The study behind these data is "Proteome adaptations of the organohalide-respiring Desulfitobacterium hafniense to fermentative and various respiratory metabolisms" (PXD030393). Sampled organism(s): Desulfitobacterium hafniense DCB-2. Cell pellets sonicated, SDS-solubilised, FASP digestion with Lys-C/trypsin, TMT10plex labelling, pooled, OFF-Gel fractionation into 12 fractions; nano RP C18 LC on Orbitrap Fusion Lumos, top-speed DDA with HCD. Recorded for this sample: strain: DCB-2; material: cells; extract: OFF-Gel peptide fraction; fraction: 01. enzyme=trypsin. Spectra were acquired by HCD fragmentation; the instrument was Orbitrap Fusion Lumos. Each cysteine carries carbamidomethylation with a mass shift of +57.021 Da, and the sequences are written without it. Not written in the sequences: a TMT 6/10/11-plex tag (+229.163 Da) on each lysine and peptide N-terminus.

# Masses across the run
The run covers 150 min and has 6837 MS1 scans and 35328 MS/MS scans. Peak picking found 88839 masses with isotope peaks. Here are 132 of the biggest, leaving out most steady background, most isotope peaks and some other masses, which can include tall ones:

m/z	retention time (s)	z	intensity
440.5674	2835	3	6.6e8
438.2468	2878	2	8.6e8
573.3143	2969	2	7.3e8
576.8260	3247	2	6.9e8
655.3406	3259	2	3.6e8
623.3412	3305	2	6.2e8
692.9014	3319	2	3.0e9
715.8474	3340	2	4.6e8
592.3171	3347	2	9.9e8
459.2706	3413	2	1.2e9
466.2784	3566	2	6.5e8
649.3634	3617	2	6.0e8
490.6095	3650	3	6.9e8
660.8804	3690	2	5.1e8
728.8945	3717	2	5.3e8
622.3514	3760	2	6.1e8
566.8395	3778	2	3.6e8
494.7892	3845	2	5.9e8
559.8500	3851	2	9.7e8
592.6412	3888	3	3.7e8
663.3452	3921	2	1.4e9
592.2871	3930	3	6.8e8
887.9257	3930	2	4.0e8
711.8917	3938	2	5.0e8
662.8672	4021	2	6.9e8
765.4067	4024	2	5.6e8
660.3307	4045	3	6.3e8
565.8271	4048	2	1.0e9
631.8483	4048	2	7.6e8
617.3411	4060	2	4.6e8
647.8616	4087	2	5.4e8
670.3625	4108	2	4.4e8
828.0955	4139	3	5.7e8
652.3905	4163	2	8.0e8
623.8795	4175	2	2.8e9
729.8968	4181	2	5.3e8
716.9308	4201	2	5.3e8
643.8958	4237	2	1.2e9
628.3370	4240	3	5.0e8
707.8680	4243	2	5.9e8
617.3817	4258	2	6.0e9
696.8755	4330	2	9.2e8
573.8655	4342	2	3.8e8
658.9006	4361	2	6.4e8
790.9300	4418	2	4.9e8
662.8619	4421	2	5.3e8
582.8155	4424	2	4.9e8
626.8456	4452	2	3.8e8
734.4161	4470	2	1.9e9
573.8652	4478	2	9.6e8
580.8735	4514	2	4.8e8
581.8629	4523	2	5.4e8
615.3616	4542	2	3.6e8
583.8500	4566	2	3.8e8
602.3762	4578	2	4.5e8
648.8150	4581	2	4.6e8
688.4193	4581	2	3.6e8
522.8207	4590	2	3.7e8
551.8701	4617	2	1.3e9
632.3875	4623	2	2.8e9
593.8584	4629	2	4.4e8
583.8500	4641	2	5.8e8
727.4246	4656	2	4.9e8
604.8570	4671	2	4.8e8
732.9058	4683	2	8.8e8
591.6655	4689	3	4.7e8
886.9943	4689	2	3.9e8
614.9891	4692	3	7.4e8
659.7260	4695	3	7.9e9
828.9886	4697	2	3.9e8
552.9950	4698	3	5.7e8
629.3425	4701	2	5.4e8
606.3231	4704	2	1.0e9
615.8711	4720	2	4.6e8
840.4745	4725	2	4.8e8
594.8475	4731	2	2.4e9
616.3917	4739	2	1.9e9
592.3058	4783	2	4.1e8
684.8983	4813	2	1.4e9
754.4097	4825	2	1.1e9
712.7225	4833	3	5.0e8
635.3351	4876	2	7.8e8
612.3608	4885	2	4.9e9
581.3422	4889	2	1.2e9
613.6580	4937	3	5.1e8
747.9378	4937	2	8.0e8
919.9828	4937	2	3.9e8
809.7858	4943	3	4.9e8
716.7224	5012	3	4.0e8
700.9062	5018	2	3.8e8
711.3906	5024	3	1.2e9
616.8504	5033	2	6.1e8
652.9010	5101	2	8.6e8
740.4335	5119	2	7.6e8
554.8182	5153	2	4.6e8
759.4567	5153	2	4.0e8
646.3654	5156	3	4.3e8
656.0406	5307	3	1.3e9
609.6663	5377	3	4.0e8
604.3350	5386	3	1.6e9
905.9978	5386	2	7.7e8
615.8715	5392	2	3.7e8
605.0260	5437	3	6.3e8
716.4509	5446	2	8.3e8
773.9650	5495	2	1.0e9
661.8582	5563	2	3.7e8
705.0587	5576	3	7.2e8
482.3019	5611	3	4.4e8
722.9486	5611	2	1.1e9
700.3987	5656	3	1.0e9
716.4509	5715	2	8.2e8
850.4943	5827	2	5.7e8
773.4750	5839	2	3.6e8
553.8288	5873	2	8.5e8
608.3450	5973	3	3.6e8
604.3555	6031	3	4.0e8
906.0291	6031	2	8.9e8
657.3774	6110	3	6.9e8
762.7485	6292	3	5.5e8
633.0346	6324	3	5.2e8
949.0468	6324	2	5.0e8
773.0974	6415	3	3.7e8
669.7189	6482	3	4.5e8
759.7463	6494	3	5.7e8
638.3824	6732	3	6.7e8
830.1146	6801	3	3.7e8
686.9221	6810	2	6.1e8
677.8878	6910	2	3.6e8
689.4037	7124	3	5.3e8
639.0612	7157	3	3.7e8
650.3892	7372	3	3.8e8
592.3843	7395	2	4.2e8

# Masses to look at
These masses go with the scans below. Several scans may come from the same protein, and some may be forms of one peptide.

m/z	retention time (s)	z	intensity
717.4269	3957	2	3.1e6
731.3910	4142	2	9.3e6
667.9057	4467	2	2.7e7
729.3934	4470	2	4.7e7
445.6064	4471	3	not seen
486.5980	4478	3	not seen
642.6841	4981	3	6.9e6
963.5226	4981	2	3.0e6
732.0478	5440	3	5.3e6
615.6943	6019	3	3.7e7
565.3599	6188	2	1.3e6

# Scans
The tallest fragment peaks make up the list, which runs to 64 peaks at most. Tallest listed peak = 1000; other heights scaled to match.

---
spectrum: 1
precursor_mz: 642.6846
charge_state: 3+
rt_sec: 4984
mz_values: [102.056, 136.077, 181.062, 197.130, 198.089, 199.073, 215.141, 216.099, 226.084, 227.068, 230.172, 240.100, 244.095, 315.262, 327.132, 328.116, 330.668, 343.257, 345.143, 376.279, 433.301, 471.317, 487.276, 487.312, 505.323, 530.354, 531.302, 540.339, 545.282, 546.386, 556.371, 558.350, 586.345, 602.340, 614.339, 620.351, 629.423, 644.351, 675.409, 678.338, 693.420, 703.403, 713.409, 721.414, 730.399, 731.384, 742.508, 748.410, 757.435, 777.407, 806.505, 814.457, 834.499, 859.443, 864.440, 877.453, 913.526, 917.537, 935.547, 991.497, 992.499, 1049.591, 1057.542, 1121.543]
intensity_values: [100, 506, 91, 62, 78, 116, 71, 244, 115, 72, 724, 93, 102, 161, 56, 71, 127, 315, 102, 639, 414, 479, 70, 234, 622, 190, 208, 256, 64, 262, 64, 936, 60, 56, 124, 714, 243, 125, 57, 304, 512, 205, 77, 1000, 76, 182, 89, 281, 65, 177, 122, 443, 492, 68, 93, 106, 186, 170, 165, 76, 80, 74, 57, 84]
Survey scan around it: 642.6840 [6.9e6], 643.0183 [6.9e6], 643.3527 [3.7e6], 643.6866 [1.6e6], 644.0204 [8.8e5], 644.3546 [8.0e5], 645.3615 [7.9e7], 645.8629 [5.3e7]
Annotated peaks:
376.28 → y1+ +K
505.32 → y2+ +E
620.35 → y3+ +D
748.41 → y4+ +Q
877.45 → y5+ +E
991.50 → y6+ +N
343.26 → b1+ +I
471.32 → b2+ +Q
558.35 → b3+ +S
721.41 → b4+ +Y
834.50 → b5+ +L
935.55 → b6+ +T
1049.59 → b7+ +N
487.31 → y2-H2O+
602.34 → y3-H2O+
730.40 → y4-H2O+
731.38 → y4-NH3+
859.44 → y5-H2O+
540.34 → b3-H2O+
703.40 → b4-H2O+
917.54 → b6-H2O+
315.26 → a1+
530.35 → a3+
197.13 → internal LT-H2O
198.09 → internal QS-H2O
215.14 → internal LT
216.10 → internal QS
226.08 → internal NE-H2O
244.10 → internal NE
327.13 → internal TNE-H2O
345.14 → internal TNE
102.06 → immonium E
136.08 → immonium Y
230.17 → cleaved tag
Call: IQSYLTNEQDEK (prob. 99%)
Apparently also in the isolation window: ATEM(+15.99)VSQEIM(+15.99)LGK/3 at m/z 643.02, with y2+ 433.30, b3+ 531.30, y3+ 546.39, b4+ 678.34, y4+ 693.42, b5+ 777.41, y5+ 806.51, b6+ 864.44, b7+ 992.50, b8+ 1121.54

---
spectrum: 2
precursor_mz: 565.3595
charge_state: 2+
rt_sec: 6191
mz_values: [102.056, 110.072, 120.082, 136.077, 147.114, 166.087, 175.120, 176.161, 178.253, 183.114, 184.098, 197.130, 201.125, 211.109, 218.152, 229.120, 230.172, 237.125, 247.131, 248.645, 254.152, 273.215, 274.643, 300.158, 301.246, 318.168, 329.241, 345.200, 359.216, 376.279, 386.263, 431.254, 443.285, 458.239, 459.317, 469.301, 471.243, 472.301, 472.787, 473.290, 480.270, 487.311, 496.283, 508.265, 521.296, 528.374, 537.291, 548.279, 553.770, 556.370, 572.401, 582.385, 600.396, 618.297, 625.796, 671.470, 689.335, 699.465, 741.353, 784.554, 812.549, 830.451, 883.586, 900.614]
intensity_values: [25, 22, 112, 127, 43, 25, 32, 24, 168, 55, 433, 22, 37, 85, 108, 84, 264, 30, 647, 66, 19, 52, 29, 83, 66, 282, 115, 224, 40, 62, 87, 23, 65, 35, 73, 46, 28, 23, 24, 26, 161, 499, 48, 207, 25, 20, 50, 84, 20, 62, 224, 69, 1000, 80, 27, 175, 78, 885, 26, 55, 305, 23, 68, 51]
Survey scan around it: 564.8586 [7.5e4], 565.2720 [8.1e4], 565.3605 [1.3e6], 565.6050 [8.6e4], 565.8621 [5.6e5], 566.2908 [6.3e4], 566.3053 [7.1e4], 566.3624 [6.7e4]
Annotated peaks: none made
Call: unassigned

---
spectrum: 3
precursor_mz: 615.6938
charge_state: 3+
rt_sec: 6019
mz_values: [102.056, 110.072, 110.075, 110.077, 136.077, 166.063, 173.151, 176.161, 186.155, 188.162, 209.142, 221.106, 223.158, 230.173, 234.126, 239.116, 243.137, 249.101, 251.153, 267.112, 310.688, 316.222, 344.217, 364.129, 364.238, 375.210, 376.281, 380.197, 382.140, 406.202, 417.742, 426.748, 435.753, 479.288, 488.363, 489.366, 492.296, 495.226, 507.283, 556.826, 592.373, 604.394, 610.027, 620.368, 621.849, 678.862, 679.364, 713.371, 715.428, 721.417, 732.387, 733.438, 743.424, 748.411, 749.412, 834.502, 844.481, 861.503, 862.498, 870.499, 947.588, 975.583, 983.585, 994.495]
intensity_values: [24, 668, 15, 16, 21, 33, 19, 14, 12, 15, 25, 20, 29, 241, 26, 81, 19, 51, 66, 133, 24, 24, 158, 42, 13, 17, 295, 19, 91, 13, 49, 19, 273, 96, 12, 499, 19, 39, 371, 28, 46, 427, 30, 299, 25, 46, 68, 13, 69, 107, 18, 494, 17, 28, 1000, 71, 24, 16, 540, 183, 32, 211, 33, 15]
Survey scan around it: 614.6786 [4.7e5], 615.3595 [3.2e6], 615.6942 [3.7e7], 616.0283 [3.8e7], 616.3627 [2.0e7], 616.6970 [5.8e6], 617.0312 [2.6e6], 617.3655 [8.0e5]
Annotated peaks:
376.28 → y1+ +K
489.37 → y2+ +L
604.39 → y3+ +D
733.44 → y4+ +E
870.50 → y5+ +H
435.75 → y5++
983.59 → y6+ +L
492.30 → y6++
344.22 → b1+ +N
507.28 → b2+ +Y
620.37 → b3+ +L
749.41 → b4+ +E
862.50 → b5+ +L
975.58 → b6+ +L
556.83 → b7++ +H
678.86 → b9++ +ED
715.43 → y4-H2O+
426.75 → y5-H2O++
732.39 → b4-NH3+
844.48 → b5-H2O+
316.22 → a1+
479.29 → a2+
592.37 → a3+
721.42 → a4+
834.50 → a5+
947.59 → a6+
610.03 → precursor-NH3+++
223.16 → internal LH-CO
239.12 → internal HE-CO
243.14 → internal LE
249.10 → internal HE-H2O
251.15 → internal LH
267.11 → internal HE
364.13 → internal HED-H2O
364.24 → internal LLH
380.20 → internal LHE
382.14 → internal HED
406.20 → internal YLE
495.23 → internal LHED
102.06 → immonium E
110.07 → immonium H
136.08 → immonium Y
230.17 → cleaved tag
679.36 → b9++ 13C
Call: NYLELLHEDLK (prob. 99%)

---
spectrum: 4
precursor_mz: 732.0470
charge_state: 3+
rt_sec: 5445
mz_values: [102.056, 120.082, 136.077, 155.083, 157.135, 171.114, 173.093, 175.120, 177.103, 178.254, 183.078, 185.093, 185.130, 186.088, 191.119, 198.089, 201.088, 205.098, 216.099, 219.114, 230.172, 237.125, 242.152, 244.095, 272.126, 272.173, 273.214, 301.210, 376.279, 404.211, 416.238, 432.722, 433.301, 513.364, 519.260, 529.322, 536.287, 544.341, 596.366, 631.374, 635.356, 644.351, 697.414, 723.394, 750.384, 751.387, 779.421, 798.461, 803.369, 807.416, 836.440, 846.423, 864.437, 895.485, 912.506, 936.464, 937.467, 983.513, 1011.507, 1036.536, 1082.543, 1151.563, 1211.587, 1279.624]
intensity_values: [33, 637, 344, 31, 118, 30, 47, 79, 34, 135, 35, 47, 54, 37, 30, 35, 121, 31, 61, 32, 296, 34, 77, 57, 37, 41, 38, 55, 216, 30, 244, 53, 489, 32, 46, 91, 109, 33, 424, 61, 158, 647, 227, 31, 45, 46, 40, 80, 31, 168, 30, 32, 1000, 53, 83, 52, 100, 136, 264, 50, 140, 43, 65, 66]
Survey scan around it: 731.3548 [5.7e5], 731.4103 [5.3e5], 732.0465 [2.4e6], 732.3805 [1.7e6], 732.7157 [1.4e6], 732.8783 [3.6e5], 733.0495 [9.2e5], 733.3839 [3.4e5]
Annotated peaks:
376.28 → y1+ +K
433.30 → y2+ +G
596.37 → y3+ +Y
697.41 → y4+ +T
798.46 → y5+ +T
912.51 → y6+ +N
301.21 → b1+ +A
416.24 → b2+ +D
529.32 → b3+ +I
644.35 → b4+ +D
807.42 → b5+ +Y
864.44 → b6+ +G
1011.51 → b7+ +F
1082.54 → b8+ +A
1211.59 → b9+ +E
895.49 → y6-NH3+
846.42 → b6-H2O+
273.21 → a1+
779.42 → a5+
836.44 → a6+
983.51 → a7+
173.09 → internal AE-CO
177.10 → internal GF-CO
183.08 → internal AE-H2O
186.09 → internal AN
191.12 → internal FA-CO
198.09 → internal NT-H2O
201.09 → internal AE
205.10 → internal GF
216.10 → internal NT
219.11 → internal FA
272.13 → internal AEA
102.06 → immonium E
120.08 → immonium F
136.08 → immonium Y
230.17 → cleaved tag
Call: ADIDYGFAEANTTYGK (prob. 99%)

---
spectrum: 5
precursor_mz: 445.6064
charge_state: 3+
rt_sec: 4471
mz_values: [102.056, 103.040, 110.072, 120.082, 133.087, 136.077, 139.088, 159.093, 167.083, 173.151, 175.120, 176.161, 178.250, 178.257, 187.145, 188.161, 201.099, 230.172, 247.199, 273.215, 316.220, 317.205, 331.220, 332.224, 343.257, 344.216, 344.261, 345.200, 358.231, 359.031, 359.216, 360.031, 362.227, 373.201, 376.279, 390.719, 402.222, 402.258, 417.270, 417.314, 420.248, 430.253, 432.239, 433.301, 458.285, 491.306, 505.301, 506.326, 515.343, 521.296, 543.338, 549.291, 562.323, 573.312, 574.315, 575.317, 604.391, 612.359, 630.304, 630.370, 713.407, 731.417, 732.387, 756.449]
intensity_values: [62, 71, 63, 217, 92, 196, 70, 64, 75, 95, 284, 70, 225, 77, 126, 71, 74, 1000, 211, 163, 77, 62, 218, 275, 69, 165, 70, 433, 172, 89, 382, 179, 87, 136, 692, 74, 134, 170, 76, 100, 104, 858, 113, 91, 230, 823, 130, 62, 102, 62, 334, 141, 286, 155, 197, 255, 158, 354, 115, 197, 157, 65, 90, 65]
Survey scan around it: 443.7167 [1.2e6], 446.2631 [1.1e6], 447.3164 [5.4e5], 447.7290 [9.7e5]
Annotated peaks:
376.28 → y1+ +K
491.31 → y2+ +D
604.39 → y3+ +L
359.22 → b1+ +E
430.25 → b2+ +A
543.34 → b3+ +I
630.37 → b4+ +S
731.42 → b5+ +T
344.22 → y4-H2O++
612.36 → b4-H2O+
713.41 → b5-H2O+
331.22 → a1+
402.26 → a2+
515.34 → a3+
102.06 → immonium E
230.17 → cleaved tag
Call: EAISTLDK (prob. 99%)

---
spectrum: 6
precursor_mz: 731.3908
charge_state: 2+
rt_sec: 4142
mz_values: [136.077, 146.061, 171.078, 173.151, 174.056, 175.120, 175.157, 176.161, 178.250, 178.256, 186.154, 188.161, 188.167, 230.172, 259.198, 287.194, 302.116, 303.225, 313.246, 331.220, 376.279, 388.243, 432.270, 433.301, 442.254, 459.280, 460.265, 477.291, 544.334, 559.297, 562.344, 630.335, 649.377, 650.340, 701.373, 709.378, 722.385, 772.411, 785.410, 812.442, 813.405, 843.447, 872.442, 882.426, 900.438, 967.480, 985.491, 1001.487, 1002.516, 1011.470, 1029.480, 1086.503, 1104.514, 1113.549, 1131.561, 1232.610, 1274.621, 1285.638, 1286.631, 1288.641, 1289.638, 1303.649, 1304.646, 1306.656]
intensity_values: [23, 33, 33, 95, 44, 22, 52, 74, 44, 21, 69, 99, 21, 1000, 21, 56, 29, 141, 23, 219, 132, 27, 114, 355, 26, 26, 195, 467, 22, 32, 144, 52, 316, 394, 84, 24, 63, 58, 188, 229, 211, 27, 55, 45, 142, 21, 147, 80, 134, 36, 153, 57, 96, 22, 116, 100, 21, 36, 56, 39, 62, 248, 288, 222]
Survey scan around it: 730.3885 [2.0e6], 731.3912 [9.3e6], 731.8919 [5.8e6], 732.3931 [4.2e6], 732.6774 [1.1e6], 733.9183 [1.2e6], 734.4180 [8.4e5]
Annotated peaks:
376.28 → y1+ +K
433.30 → y2+ +G
562.34 → y3+ +E
649.38 → y4+ +S
812.44 → y5+ +Y
1002.52 → y6+ +W(+3.99)
1131.56 → y7+ +E
331.22 → b1+ +T
460.27 → b2+ +E
650.34 → b3+ +W(+3.99)
813.41 → b4+ +Y
900.44 → b5+ +S
1029.48 → b6+ +E
1086.50 → b7+ +G
544.33 → y3-H2O+
985.49 → y6-NH3+
1113.55 → y7-H2O+
442.25 → b2-H2O+
882.43 → b5-H2O+
1011.47 → b6-H2O+
303.23 → a1+
432.27 → a2+
785.41 → a4+
872.44 → a5+
1001.49 → a6+
722.39 → precursor-H2O++
136.08 → immonium Y
230.17 → cleaved tag
Call: TEW(+3.99)YSEGK (prob. 90%)

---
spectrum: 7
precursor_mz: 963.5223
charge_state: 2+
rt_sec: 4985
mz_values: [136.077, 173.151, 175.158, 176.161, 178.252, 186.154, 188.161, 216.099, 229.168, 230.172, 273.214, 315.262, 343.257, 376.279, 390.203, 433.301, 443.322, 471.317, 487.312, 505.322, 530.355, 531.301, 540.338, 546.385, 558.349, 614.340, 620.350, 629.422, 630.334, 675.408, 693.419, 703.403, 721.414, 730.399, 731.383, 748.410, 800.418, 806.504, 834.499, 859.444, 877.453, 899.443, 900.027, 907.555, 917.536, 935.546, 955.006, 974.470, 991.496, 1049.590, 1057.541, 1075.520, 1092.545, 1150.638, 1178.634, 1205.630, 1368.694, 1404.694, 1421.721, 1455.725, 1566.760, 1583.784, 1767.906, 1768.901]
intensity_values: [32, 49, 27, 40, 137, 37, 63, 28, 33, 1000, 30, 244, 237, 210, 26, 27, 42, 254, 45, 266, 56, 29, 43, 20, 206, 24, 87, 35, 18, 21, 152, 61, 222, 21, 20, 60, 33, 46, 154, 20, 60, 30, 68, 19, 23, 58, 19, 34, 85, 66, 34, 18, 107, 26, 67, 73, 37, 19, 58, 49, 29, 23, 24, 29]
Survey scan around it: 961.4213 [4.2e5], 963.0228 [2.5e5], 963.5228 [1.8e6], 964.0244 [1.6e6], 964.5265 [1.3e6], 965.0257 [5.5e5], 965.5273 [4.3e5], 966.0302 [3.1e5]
Same neutral mass as scan 1, in a different charge state and at about the same time. Shared peaks include scan 1's b6+, b7+, y1+, y2+, y3+, y4+, y5+ and y6+.
Annotated peaks:
376.28 → y1+ +K
505.32 → y2+ +E
620.35 → y3+ +D
748.41 → y4+ +Q
877.45 → y5+ +E
991.50 → y6+ +N
1092.55 → y7+ +T
1205.63 → y8+ +L
1368.69 → y9+ +Y
1455.73 → y10+ +S
1583.78 → y11+ +Q
343.26 → b1+ +I
471.32 → b2+ +Q
558.35 → b3+ +S
721.41 → b4+ +Y
834.50 → b5+ +L
935.55 → b6+ +T
1049.59 → b7+ +N
1178.63 → b8+ +E
1421.72 → b10+ +QD
487.31 → y2-H2O+
730.40 → y4-H2O+
731.38 → y4-NH3+
859.44 → y5-H2O+
974.47 → y6-NH3+
1075.52 → y7-NH3+
1566.76 → y11-NH3+
540.34 → b3-H2O+
703.40 → b4-H2O+
917.54 → b6-H2O+
1404.69 → b10-NH3+
315.26 → a1+
443.32 → a2+
530.36 → a3+
693.42 → a4+
806.50 → a5+
907.56 → a6+
1150.64 → a8+
955.01 → precursor-NH3++
216.10 → internal QS
136.08 → immonium Y
230.17 → cleaved tag
Call: IQSYLTNEQDEK (prob. 99%)

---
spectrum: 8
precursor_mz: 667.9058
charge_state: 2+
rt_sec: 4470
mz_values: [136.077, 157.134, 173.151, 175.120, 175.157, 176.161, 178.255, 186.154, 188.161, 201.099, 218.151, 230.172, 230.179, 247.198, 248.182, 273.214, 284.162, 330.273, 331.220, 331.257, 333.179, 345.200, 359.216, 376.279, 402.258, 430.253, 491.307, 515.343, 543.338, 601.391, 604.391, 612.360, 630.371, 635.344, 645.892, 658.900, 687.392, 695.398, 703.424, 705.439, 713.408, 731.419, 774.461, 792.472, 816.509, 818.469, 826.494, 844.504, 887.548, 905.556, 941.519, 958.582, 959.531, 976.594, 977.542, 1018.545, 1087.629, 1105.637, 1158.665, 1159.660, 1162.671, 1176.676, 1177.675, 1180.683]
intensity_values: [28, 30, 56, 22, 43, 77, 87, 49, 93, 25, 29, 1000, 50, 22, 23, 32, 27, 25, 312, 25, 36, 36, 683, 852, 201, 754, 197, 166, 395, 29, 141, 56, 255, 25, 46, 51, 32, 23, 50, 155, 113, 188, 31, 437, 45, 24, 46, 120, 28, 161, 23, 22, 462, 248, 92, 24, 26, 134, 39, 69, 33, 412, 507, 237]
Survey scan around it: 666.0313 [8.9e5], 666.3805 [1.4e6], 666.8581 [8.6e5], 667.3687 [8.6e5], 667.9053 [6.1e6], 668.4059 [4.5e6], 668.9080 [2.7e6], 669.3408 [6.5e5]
The same neutral mass as scan 5, in a different charge state and at about the same time. Recurring here: scan 5's b1+, b2+, b3+, b4+, b5+, y1+, y2+ and y3+.
Annotated peaks:
376.28 → y1+ +K
491.31 → y2+ +D
604.39 → y3+ +L
705.44 → y4+ +T
792.47 → y5+ +S
905.56 → y6+ +I
976.59 → y7+ +A
359.22 → b1+ +E
430.25 → b2+ +A
543.34 → b3+ +I
630.37 → b4+ +S
731.42 → b5+ +T
844.50 → b6+ +L
959.53 → b7+ +D
774.46 → y5-H2O+
887.55 → y6-H2O+
958.58 → y7-H2O+
612.36 → b4-H2O+
713.41 → b5-H2O+
826.49 → b6-H2O+
941.52 → b7-H2O+
331.22 → a1+
402.26 → a2+
515.34 → a3+
703.42 → a5+
816.51 → a6+
658.90 → precursor-H2O++
230.17 → cleaved tag
Call: EAISTLDK (prob. 99%)

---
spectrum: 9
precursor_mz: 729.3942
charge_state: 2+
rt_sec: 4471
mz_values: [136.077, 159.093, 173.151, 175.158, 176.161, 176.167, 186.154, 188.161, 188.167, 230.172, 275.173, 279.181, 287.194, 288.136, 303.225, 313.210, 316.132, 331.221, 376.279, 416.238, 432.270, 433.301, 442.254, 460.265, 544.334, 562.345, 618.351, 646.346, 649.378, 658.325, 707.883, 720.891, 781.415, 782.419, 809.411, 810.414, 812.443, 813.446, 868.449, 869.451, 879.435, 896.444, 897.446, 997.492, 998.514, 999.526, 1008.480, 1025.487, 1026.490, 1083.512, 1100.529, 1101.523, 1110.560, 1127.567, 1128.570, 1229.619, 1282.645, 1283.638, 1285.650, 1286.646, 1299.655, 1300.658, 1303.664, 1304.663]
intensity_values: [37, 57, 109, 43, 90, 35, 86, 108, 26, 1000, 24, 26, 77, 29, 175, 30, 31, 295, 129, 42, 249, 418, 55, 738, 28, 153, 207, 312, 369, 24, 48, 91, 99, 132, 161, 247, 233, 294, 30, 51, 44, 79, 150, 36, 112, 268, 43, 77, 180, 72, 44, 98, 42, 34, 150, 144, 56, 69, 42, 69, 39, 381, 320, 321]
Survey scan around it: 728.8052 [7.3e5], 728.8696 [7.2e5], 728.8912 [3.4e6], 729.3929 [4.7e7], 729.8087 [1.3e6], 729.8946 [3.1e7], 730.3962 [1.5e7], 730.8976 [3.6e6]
Compared with scan 6, this peptide measures about 3.99 Da lighter. Shared peaks include that scan's b1+, b2+, y1+, y2+, y3+, y4+ and y5+. Moved by the same mass: that scan's b3+ to 646.35, b4+ to 809.41, b5+ to 896.44, b6+ to 1025.49, y7+ to 1127.57.
Annotated peaks:
376.28 → y1+ +K
433.30 → y2+ +G
562.35 → y3+ +E
649.38 → y4+ +S
812.44 → y5+ +Y
1127.57 → y7+ +EW
331.22 → b1+ +T
460.27 → b2+ +E
646.35 → b3+ +W
809.41 → b4+ +Y
896.44 → b5+ +S
1025.49 → b6+ +E
544.33 → y3-H2O+
442.25 → b2-H2O+
303.23 → a1+
432.27 → a2+
618.35 → a3+
781.42 → a4+
868.45 → a5+
997.49 → a6+
288.14 → internal EW-CO
316.13 → internal EW
136.08 → immonium Y
159.09 → immonium W
230.17 → cleaved tag
Call: TEWYSEGK (prob. 99%)

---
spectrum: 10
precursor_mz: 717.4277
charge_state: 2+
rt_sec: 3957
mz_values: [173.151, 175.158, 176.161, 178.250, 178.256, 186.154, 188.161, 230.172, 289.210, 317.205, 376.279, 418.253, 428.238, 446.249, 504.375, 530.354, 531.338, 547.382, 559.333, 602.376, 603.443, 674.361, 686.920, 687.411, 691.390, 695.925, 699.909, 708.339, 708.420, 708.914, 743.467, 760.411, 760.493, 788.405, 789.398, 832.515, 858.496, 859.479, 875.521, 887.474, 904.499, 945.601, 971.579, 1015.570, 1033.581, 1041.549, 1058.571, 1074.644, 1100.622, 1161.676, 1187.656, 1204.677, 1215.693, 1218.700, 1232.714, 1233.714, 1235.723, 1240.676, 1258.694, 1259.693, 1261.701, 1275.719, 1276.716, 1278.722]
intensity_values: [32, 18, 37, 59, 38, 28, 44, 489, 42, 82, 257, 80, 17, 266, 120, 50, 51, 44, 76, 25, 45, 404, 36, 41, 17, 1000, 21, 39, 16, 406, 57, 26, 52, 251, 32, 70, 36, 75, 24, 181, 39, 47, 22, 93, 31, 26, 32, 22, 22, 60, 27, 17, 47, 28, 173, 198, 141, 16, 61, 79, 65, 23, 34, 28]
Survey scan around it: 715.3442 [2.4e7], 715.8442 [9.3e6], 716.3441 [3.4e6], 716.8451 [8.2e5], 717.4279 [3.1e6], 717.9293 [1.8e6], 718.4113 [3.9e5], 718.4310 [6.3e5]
Annotated peaks:
760.49 → y4+
875.52 → y5+ +D
317.21 → b1+ +S
446.25 → b2+ +E
559.33 → b3+ +I
674.36 → b4+ +D
743.47 → y4-NH3+
858.50 → y5-NH3+
971.58 → y6-NH3+
1100.62 → y7-NH3+
428.24 → b2-H2O+
289.21 → a1+
418.25 → a2+
531.34 → a3+
708.42 → precursor-H2O++
708.91 → precursor-NH3++
230.17 → cleaved tag
Call: SEIDDKIR (prob. 30%)

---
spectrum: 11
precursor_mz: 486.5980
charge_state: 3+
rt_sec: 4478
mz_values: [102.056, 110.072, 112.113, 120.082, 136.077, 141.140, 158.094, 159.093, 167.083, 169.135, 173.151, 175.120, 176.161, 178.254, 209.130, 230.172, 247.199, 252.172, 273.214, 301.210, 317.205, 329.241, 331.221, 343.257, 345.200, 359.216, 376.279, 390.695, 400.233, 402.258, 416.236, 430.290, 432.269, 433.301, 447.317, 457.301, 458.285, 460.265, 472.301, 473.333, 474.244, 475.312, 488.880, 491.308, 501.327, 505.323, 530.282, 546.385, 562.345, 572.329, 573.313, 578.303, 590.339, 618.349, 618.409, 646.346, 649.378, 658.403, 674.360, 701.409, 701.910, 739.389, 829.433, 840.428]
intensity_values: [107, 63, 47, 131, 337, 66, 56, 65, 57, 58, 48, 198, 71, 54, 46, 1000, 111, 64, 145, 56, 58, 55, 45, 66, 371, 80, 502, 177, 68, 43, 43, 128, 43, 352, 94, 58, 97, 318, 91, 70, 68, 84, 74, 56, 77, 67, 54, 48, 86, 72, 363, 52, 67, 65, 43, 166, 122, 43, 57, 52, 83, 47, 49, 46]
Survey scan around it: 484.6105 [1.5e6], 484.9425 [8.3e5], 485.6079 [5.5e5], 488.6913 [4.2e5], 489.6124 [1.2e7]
The same neutral mass as scan 9, in a different charge state and at about the same time. The peaks in common include scan 9's b1+, b2+, b3+, y1+, y2+, y3+ and y4+.
Annotated peaks:
376.28 → y1+ +K
433.30 → y2+ +G
562.35 → y3+ +E
649.38 → y4+ +S
331.22 → b1+ +T
460.27 → b2+ +E
646.35 → b3+ +W
432.27 → a2+
618.35 → a3+
102.06 → immonium E
136.08 → immonium Y
159.09 → immonium W
230.17 → cleaved tag
Call: TEWYSEGK (prob. 99%)

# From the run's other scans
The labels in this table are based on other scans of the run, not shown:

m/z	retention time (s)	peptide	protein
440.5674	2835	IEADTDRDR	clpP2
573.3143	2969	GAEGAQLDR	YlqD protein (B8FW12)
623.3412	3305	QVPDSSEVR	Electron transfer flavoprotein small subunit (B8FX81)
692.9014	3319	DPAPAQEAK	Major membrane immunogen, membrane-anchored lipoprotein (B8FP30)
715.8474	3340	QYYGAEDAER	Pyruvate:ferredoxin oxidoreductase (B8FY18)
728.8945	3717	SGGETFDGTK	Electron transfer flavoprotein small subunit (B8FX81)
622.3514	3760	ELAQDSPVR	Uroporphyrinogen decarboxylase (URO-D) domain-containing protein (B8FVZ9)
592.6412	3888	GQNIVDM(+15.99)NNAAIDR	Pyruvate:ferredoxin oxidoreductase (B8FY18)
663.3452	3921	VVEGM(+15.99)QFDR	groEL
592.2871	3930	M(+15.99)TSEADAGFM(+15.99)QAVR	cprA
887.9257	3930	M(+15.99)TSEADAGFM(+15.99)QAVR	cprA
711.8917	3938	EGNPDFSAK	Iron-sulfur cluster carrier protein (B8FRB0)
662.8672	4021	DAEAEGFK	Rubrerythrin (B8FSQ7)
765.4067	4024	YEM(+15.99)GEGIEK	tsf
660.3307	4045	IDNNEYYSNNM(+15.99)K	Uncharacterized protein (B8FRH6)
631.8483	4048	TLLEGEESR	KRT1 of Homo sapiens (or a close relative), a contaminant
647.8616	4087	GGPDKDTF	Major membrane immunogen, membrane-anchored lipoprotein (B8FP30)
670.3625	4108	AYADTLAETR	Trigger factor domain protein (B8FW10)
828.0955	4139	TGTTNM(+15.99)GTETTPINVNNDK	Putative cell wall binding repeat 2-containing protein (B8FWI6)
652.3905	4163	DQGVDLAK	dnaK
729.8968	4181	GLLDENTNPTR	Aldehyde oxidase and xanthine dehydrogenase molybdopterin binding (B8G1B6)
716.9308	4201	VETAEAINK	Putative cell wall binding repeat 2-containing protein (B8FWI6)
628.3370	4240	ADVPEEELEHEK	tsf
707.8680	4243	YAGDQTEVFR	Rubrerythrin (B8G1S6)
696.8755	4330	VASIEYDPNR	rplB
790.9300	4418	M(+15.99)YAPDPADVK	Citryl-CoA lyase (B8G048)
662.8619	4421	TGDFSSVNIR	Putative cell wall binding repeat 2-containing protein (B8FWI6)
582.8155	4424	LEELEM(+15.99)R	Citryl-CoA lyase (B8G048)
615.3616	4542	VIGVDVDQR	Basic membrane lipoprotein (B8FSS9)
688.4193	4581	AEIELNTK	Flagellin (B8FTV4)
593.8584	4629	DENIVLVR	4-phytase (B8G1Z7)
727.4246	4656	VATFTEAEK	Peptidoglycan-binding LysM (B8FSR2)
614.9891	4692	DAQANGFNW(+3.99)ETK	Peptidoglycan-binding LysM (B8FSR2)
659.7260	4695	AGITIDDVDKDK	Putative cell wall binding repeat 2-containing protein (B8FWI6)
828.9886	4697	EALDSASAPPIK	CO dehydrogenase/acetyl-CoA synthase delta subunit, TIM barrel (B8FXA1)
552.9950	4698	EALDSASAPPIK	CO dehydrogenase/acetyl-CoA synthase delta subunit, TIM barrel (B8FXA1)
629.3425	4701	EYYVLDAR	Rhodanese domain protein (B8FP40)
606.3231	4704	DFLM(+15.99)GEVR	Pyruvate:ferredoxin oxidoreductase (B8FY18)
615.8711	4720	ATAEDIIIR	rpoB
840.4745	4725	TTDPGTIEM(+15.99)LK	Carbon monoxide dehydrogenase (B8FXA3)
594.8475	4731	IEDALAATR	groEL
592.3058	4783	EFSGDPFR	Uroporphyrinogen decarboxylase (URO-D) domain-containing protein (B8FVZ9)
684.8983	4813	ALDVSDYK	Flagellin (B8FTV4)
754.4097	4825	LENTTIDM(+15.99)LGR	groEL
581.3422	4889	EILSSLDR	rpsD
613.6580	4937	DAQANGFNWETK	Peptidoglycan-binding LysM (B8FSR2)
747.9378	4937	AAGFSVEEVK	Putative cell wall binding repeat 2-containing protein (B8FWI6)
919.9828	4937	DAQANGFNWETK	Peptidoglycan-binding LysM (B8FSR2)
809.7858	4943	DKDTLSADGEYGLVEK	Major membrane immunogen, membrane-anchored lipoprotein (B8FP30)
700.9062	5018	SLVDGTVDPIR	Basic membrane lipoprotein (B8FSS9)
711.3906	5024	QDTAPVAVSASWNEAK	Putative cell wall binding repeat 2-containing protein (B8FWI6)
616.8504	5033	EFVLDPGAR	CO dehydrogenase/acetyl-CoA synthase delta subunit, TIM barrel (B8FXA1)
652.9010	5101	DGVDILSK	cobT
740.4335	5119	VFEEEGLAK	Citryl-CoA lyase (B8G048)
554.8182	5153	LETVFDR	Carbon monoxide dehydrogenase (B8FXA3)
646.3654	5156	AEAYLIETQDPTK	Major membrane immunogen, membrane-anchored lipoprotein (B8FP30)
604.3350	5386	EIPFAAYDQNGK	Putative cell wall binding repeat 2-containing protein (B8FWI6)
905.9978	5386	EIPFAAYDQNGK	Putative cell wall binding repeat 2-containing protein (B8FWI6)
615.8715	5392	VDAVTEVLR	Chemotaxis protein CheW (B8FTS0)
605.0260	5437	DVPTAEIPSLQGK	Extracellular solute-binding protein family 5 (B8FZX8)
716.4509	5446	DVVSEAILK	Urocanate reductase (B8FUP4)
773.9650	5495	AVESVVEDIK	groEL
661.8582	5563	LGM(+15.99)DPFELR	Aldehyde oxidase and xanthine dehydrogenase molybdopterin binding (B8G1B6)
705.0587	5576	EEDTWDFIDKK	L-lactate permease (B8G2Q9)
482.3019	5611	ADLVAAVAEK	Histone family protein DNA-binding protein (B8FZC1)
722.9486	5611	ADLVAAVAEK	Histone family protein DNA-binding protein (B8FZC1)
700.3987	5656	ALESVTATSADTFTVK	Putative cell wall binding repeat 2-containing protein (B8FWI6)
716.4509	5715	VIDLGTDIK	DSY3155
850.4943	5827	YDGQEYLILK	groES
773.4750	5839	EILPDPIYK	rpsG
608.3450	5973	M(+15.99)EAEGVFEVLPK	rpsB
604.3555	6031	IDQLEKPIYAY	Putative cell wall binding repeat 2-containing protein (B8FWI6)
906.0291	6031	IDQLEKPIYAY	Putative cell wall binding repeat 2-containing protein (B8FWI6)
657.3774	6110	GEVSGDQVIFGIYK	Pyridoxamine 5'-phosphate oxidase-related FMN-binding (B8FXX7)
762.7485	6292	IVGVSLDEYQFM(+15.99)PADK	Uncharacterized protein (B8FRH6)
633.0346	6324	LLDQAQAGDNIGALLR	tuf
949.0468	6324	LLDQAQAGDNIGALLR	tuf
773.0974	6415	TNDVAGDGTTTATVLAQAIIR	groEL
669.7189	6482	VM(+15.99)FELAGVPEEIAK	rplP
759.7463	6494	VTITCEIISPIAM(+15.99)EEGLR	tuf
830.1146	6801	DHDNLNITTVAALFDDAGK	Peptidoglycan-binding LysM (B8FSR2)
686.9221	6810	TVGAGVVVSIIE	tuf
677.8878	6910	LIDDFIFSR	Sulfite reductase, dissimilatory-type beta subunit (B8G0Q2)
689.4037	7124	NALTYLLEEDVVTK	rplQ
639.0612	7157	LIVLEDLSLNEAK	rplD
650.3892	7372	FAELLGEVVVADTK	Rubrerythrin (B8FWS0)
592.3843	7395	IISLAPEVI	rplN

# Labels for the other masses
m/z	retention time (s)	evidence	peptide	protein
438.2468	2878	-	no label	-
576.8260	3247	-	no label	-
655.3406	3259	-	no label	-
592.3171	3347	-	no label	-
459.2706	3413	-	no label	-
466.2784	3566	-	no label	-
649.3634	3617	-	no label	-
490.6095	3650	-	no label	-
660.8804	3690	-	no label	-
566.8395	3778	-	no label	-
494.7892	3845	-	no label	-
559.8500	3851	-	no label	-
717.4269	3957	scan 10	SEIDDKIR (only a guess)	-
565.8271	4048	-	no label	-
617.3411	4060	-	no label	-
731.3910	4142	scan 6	TEW(+3.99)YSEGK	rpsC
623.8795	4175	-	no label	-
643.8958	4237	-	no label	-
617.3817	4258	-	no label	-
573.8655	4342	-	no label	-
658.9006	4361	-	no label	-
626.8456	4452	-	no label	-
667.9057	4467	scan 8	EAISTLDK	SHOCT domain-containing protein (B8FS47)
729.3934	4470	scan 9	TEWYSEGK	rpsC
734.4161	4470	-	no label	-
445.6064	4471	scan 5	EAISTLDK	SHOCT domain-containing protein (B8FS47)
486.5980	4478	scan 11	TEWYSEGK	rpsC
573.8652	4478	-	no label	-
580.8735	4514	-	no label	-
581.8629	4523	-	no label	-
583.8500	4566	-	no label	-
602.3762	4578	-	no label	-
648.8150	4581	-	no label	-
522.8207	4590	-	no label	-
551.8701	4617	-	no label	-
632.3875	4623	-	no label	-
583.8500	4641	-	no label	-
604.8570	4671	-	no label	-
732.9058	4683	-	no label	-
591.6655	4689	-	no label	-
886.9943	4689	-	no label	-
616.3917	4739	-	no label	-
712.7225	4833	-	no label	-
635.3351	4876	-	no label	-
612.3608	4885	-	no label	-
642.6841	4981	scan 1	IQSYLTNEQDEK	SHOCT domain-containing protein (B8FS47)
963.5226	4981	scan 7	IQSYLTNEQDEK	SHOCT domain-containing protein (B8FS47)
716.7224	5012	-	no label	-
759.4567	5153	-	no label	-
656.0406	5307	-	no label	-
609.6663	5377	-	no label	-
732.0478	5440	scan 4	ADIDYGFAEANTTYGK	rpsC
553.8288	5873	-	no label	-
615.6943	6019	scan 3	NYLELLHEDLK	rpsC
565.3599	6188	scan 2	no label	-
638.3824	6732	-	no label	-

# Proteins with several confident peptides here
- Scans 1, 5, 7 and 8: 2 peptides of SHOCT domain-containing protein (Dhaf_2151, B8FS47). These scans cover residues 25-32 and 108-119 of its 156 residues.
- Scans 3, 4, 6, 9 and 11: 3 peptides of Small ribosomal subunit protein uS3 (rpsC, B8G1X2). These scans cover residues 27-37, 164-171 and 179-194 of its 219 residues.